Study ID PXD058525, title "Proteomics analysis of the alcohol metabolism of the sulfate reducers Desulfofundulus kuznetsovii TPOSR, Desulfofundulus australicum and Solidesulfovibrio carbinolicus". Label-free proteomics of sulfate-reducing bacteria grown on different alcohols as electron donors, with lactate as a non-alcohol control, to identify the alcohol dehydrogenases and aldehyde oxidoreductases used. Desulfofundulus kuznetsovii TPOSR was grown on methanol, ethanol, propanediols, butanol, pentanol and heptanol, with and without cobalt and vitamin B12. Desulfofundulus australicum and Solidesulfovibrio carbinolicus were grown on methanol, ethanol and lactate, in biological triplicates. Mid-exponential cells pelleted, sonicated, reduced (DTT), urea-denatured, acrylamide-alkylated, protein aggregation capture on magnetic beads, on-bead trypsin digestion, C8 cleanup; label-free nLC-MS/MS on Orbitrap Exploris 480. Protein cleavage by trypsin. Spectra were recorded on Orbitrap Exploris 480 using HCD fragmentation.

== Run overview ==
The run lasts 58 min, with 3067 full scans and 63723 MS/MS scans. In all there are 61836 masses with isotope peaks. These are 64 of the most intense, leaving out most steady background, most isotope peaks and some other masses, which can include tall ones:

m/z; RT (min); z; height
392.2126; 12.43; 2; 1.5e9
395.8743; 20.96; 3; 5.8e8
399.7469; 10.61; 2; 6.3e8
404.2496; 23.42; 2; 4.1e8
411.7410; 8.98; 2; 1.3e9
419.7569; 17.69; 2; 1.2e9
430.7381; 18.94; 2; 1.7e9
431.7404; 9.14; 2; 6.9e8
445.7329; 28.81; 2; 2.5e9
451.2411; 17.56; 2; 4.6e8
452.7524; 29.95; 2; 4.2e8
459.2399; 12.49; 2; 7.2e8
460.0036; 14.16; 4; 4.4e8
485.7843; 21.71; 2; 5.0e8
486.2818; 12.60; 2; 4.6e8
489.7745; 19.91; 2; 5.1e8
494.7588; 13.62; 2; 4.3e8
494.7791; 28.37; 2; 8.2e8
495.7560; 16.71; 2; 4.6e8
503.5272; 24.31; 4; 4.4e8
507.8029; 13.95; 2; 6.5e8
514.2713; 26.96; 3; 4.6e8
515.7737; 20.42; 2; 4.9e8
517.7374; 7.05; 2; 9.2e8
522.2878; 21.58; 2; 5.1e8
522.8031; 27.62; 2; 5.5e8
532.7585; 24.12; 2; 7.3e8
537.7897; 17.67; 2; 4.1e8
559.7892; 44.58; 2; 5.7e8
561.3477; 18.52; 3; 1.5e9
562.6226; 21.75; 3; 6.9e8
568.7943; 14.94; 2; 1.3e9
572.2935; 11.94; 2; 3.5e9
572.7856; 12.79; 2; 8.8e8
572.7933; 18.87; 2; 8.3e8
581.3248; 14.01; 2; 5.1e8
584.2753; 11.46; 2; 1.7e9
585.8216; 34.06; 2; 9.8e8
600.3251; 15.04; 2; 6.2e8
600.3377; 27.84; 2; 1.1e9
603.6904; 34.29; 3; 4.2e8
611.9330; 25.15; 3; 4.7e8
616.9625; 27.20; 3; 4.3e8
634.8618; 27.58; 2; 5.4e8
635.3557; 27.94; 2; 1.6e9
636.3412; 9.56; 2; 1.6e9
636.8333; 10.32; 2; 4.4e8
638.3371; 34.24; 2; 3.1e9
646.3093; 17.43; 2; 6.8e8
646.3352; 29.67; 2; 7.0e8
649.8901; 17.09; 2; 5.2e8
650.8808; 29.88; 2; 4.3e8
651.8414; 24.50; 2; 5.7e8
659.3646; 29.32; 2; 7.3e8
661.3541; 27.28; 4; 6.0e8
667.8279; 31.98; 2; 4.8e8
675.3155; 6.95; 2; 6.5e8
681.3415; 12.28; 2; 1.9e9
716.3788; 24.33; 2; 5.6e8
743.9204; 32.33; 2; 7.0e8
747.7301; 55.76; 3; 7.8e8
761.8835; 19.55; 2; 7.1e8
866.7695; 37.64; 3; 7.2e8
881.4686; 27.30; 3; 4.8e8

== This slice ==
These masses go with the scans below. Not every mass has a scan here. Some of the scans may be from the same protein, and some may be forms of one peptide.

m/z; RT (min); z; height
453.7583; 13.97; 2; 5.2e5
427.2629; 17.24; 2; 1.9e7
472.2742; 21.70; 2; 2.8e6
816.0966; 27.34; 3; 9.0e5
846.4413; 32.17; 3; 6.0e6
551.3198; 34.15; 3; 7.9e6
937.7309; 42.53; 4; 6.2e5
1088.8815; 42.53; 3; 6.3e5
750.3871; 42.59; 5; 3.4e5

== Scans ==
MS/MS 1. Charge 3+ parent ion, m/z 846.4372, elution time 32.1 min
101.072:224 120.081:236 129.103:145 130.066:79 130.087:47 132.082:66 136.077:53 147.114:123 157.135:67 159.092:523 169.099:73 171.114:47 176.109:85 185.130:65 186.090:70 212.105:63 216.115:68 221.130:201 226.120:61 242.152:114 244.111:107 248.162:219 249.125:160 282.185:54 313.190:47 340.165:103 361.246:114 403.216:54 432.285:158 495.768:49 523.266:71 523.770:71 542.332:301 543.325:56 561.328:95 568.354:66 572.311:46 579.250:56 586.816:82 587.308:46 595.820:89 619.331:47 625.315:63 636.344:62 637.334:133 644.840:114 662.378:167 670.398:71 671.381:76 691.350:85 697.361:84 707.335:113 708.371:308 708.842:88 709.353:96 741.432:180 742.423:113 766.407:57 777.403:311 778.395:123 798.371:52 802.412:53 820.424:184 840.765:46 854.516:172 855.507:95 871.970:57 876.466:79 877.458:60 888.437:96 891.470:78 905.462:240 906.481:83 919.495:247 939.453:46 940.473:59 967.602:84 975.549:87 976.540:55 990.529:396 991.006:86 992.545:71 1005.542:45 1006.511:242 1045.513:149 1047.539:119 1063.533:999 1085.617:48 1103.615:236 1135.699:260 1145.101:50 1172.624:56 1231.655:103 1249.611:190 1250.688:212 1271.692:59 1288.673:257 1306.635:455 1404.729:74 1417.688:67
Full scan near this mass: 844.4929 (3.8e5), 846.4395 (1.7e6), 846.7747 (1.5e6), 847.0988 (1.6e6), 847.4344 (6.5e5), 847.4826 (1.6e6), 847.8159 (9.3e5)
Assignments: 101.072 immonium Q | 120.081 immonium F | 129.103 y1-H2O | 130.087 y1-NH3 | 147.114 y1 | 157.135 int AL-CO | 159.092 immonium W | 171.114 int VA | 185.130 int AL | 186.090 int QG | 216.115 int GW-CO | 221.130 a2 | 242.152 int LQ | 244.111 int GW | 248.162 y2 | 249.125 b2 | 313.190 int ALQ | 361.246 y3 | 432.285 y4 | 495.768 b9++ | 523.266 y10-H2O++ | 523.770 y10-H2O++ isotope | 561.328 y5 | 579.250 b5 | 625.315 y11++ | 636.344 b12-NH3++ | 662.378 y6 | 707.335 b6 | 708.842 y13-H2O++ | 766.407 b14++ | 777.403 y7 | 802.412 b7-H2O | 820.424 b7 | 840.765 precursor-NH3+++ | 888.437 y8-NH3 | 905.462 y8 | 919.495 b8 | 990.529 b9 | 1006.511 y9 | 1045.513 y10-H2O | 1063.533 y10 | 1085.617 b10-H2O | 1103.615 b10 | 1145.101 y21++ | 1249.611 y11 | 1306.635 y12
Candidate peptides: {"FTSQDKIVALQGWGTQDTEALTK": "99%"}
From: ABC transporter substrate-binding protein (C3Y92_15970, A0A4P6HPM1, Solidesulfovibrio carbinolicus)

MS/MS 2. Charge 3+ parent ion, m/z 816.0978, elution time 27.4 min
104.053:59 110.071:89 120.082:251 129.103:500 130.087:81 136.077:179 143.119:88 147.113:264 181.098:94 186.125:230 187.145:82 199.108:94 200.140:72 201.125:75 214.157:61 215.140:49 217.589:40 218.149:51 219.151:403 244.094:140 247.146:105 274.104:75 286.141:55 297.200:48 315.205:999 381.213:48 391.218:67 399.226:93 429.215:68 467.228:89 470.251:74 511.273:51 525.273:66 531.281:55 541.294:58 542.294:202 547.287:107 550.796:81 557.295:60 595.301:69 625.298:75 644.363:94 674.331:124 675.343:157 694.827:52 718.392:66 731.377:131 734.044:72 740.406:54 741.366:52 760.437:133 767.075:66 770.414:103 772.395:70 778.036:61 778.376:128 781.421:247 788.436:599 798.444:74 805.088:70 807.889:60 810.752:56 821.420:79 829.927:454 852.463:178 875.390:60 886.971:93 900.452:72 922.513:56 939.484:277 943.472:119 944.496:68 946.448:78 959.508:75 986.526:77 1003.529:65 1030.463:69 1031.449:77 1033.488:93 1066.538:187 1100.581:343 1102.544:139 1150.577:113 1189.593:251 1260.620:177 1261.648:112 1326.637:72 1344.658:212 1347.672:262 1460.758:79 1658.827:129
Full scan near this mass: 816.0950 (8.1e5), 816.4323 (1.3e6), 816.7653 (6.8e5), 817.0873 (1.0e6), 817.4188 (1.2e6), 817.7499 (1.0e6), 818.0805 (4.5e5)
Assignments: 110.071 immonium H | 120.082 immonium F | 129.103 y1-H2O | 130.087 y1-NH3 | 136.077 immonium Y | 147.113 y1 | 181.098 int PT-H2O | 186.125 int GK | 187.145 int TL-CO | 199.108 int PT | 200.140 y2-H2O | 201.125 y2-NH3 | 215.140 int TL | 218.149 y2 | 219.151 a2 | 244.094 int DQ | 247.146 b2 | 315.205 y3 | 391.218 y7++ | 399.226 int PTLS | 467.228 int HLTD | 470.251 y9++ | 531.281 y5 | 547.287 b5 | 557.295 int PTLSAS | 595.301 y11++ | 644.363 y6 | 674.331 y13++ | 675.343 b6 | 734.044 y21+++ | 760.437 a7 | 767.075 y22+++ | 770.414 b7-H2O | 772.395 y15-H2O++ | 781.421 y7 | 788.436 b7 | 821.420 y16-NH3++ | 829.927 y16++ | 852.463 y8 | 939.484 y9 | 986.526 b9 | 1066.538 b20++ | 1100.581 y21++ | 1102.544 y10 | 1150.577 b22++ | 1189.593 y11 | 1260.620 y12 | 1347.672 y13 | 1460.758 y14 | 1658.827 y16
Candidate peptides: {"FVGKDQIPTLSASYSAHLTDPAK": "99%"}
From: ABC transporter substrate-binding protein (C3Y92_15970, A0A4P6HPM1, Solidesulfovibrio carbinolicus)

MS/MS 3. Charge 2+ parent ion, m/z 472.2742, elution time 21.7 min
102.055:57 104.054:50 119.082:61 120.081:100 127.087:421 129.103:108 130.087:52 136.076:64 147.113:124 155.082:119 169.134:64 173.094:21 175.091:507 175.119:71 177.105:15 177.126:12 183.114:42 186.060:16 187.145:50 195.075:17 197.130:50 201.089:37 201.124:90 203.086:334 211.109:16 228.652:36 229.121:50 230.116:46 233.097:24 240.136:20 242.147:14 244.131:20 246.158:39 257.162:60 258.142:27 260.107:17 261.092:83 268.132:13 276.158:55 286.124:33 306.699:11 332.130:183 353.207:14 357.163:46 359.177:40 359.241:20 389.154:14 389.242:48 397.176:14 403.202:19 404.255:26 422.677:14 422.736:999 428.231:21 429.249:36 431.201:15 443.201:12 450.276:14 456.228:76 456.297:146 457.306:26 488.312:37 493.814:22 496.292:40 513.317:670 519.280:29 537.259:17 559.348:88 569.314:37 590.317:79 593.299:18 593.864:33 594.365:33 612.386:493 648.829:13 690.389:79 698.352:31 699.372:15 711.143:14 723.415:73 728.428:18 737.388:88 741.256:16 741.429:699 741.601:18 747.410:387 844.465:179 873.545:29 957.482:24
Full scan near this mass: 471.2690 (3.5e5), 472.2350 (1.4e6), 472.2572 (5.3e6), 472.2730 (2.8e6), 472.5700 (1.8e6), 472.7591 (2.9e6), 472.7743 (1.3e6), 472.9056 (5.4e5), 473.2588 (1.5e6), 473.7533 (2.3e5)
Assignments: 102.055 immonium E | 104.054 immonium M | 129.103 y1-H2O | 130.087 y1-NH3 | 147.113 y1 | 169.134 a2 | 197.130 b2 | 260.107 int GMA | 276.158 y2 | 286.124 int PGM | 357.163 int PGMA | 359.177 int GMAV | 389.242 y3 | 422.736 y8++ | 456.228 b5 | 488.312 y4 | 559.348 y5 | 569.314 int PGMAVI | 690.389 y6 | 747.410 y7 | 844.465 y8
Candidate peptides: {"VPGMAVIEK": "90%"}
From: ABC transporter substrate-binding protein (C3Y92_15970, A0A4P6HPM1, Solidesulfovibrio carbinolicus)
Probably mixed in: AMEVGPLAR (2+, m/z 472.26): 175.119 y1 | 203.086 b2 | 246.158 y2 | 332.130 b3 | 359.241 y3 | 431.201 b4 | 456.297 y4 | 513.317 y5 | 612.386 y6 | 741.429 y7

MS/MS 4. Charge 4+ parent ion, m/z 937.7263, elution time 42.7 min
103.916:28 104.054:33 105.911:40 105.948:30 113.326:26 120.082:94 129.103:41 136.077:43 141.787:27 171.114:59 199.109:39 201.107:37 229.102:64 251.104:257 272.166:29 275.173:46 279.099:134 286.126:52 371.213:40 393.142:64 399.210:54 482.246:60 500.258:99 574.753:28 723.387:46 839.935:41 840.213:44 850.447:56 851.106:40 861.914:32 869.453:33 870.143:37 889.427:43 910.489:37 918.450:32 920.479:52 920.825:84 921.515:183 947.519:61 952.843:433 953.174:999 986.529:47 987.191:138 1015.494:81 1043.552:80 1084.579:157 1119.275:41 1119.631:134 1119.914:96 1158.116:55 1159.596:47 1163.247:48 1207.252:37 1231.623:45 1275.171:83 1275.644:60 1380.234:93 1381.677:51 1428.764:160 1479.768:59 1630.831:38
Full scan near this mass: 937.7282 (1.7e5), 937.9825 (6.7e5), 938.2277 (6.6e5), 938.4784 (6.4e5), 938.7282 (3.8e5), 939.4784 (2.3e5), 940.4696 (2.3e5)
Assignments: 104.054 immonium M | 120.082 immonium F | 129.103 y1-H2O | 136.077 immonium Y | 251.104 a2 | 275.173 y3 | 279.099 b2 | 286.126 int PMG | 393.142 b3 | 399.210 int PMGL | 500.258 int PMGLT | 723.387 y19+++ | 850.447 y22+++ | 920.479 y24+++ | 921.515 y16++ | 952.843 y25+++ | 953.174 y25+++ isotope | 986.529 y26+++ | 1084.579 y19++ | 1119.275 y30+++ | 1158.116 y20++ | 1275.171 y22++ | 1380.234 y24++ | 1428.764 y25++
Candidate peptides: {"DYNPMGLTPPISFFPNDHRPNMSVIIYKVEAGK": "90%"}
From: ABC transporter substrate-binding protein (C3Y92_15970, A0A4P6HPM1, Solidesulfovibrio carbinolicus)

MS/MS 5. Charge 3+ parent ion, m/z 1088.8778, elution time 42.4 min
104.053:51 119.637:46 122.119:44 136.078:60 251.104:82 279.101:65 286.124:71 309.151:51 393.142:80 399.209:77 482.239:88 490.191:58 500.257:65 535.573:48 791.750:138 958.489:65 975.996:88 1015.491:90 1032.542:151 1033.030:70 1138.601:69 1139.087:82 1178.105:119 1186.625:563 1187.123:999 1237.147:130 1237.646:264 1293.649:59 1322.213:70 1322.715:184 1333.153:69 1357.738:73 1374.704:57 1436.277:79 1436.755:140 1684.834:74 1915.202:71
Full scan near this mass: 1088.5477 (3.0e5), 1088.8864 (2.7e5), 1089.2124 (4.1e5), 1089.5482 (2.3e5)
Assignments: 104.053 immonium M | 136.078 immonium Y | 251.104 a2 | 279.101 b2 | 286.124 int PMG | 393.142 b3 | 399.209 int PMGL | 490.191 b4 | 500.257 int PMGLT | 1138.601 y19++ | 1178.105 y20-H2O++ | 1187.123 y20++ | 1237.646 y21++ | 1322.715 y23++ | 1357.738 y11 | 1436.755 y25++ | 1684.834 y14
Candidate peptides: {"DYNPMGLTPPISFFPN[Deamidated]DHRPNMSVIIYK": "35%", "DYNPMGLTPPISFFPNDHRPNMSVIIYK as its M+1 isotope": "15%", "DYNPMGLTPPISFFPNDHRPN[Deamidated]MSVIIYK": "10%"}
From: ABC transporter substrate-binding protein (C3Y92_15970, A0A4P6HPM1, Solidesulfovibrio carbinolicus), if the peptide is right

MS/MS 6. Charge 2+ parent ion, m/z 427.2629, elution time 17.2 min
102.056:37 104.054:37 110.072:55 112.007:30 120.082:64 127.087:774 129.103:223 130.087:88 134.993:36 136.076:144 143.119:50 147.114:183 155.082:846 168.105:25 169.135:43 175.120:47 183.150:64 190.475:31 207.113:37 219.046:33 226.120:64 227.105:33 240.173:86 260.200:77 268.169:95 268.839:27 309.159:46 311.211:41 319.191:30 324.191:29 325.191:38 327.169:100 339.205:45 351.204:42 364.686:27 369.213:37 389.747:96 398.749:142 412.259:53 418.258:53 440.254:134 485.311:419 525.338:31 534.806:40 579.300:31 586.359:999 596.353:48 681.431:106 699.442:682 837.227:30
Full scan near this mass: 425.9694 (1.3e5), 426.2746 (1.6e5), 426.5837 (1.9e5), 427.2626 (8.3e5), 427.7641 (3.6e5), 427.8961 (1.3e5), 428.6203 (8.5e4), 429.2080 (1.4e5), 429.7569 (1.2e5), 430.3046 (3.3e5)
Assignments: 127.087 a2 | 129.103 y1-H2O | 130.087 y1-NH3 | 147.114 y1 | 155.082 b2 | 226.120 int GPA | 240.173 a3 | 260.200 y2 | 268.169 b3 | 327.169 int TGPA | 339.205 int GPAI | 351.204 b4-H2O | 369.213 b4 | 389.747 y8-H2O++ | 398.749 y8++ | 418.258 precursor-H2O++ | 485.311 y5 | 586.359 y6 | 681.431 y7-H2O | 699.442 y7
Candidate peptides: {"GPLTGPAIK": "99%"}
From: ABC transporter substrate-binding protein (C3Y92_15970, A0A4P6HPM1, Solidesulfovibrio carbinolicus)

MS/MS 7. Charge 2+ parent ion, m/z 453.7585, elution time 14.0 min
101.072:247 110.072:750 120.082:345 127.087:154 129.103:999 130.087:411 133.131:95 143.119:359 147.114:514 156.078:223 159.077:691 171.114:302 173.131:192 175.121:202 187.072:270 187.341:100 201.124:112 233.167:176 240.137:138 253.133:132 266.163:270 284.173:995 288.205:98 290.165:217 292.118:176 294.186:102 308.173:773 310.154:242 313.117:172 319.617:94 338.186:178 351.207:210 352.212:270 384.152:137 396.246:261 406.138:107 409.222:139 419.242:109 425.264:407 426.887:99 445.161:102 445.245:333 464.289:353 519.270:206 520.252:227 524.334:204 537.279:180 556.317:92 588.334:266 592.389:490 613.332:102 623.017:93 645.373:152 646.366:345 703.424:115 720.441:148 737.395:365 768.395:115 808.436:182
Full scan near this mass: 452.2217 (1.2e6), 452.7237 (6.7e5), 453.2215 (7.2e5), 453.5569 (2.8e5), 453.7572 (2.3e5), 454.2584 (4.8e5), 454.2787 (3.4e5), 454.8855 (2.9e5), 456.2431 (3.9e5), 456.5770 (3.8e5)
Assignments: 101.072 immonium Q | 120.082 immonium F | 129.103 y1-H2O | 130.087 y1-NH3 | 147.114 y1 | 159.077 a2 | 187.072 b2 | 294.186 y2 | 351.207 y3 | 352.212 y6-NH3++ | 396.246 y7++ | 445.245 precursor-NH3++ | 464.289 y4 | 556.317 b5 | 592.389 y5 | 613.332 b6 | 703.424 y6-NH3 | 720.441 y6
Candidate peptides: {"DAQKLGFK": "99%"}
From: ABC transporter substrate-binding protein (C3Y92_15970, A0A4P6HPM1, Solidesulfovibrio carbinolicus)

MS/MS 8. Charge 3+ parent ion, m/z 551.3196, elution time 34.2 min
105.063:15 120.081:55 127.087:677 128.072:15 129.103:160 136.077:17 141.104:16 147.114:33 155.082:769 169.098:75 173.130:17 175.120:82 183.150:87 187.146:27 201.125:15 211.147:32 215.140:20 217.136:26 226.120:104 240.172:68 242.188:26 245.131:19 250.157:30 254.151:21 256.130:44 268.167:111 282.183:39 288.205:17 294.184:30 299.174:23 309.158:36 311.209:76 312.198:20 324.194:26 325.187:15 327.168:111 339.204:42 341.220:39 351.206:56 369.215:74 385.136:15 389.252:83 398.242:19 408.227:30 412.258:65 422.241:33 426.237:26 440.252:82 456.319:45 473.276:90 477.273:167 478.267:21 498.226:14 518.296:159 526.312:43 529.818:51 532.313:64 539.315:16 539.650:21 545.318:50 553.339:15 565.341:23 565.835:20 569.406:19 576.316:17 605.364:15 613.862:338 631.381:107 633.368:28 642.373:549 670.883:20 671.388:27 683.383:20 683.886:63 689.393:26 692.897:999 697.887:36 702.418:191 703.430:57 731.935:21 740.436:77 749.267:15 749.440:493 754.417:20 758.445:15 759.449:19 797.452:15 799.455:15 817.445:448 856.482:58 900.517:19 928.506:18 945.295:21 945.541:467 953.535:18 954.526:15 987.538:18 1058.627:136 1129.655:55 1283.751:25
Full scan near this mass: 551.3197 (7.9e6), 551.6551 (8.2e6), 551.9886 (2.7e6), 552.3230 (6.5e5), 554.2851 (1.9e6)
Compared with scan 6, the neutral mass is about 798.43 Da heavier. The peaks in common include that scan's b2, b3 and b4. Moved by the same mass: scan 6's y1 to 945.541 (y8 here), y2 to 1058.627 (y9 here).
Assignments: 127.087 a2 | 141.104 int PA-CO | 155.082 b2 | 169.098 int PA | 175.120 y1 | 183.150 int PL-CO | 187.146 int LT-CO | 211.147 int PL | 215.140 int LT | 226.120 int GPA | 240.172 a3 | 242.188 int IK | 250.157 b3-H2O | 256.130 int TGP | 268.167 b3 | 282.183 int PAI | 288.205 y2 | 327.168 int TGPA | 339.204 int GPAI | 341.220 a4 | 351.206 b4-H2O | 369.215 b4 | 389.252 y3 | 398.242 a5 | 408.227 b5-H2O | 426.237 b5 | 473.276 y8++ | 518.296 y4 | 529.818 y9++ | 532.313 y15+++ | 545.318 precursor-H2O+++ | 565.341 y10++ | 576.316 b7-H2O | 613.862 y11++ | 631.381 y5 | 633.368 y12-H2O++ | 642.373 y12++ | 683.886 y13-H2O++ | 692.897 y13++ | 702.418 y6 | 740.436 y14-H2O++ | 749.440 y14++ | 817.445 y7 | 945.541 y8 | 1058.627 y9 | 1129.655 y10
Candidate peptides: {"GPLTGPAIKDALETLR": "99%"}
From: ABC transporter substrate-binding protein (C3Y92_15970, A0A4P6HPM1, Solidesulfovibrio carbinolicus)

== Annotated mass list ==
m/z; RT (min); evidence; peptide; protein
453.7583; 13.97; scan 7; DAQKLGFK; ABC transporter substrate-binding protein (A0A4P6HPM1)
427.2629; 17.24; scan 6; GPLTGPAIK; ABC transporter substrate-binding protein (A0A4P6HPM1)
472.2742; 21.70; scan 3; VPGMAVIEK; ABC transporter substrate-binding protein (A0A4P6HPM1)
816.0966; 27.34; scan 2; FVGKDQIPTLSASYSAHLTDPAK; ABC transporter substrate-binding protein (A0A4P6HPM1)
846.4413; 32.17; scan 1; FTSQDKIVALQGWGTQDTEALTK; ABC transporter substrate-binding protein (A0A4P6HPM1)
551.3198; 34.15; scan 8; GPLTGPAIKDALETLR; ABC transporter substrate-binding protein (A0A4P6HPM1)
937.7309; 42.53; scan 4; DYNPMGLTPPISFFPNDHRPNMSVIIYKVEAGK; ABC transporter substrate-binding protein (A0A4P6HPM1)
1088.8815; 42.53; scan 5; DYNPMGLTPPISFFPN[Deamidated]DHRPNMSVIIYK (only a guess); ABC transporter substrate-binding protein (A0A4P6HPM1), if the peptide is right
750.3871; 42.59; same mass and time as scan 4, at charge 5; DYNPMGLTPPISFFPNDHRPNMSVIIYKVEAGK; ABC transporter substrate-binding protein (A0A4P6HPM1)

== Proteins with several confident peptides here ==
- Scans 1, 2, 3, 4, 6, 7 and 8: 7 peptides of ABC transporter substrate-binding protein (C3Y92_15970, A0A4P6HPM1, Solidesulfovibrio carbinolicus). These scans cover residues 90-135, 240-247, 285-293 and 325-373 of its 391 residues. Scan 5 may belong here too.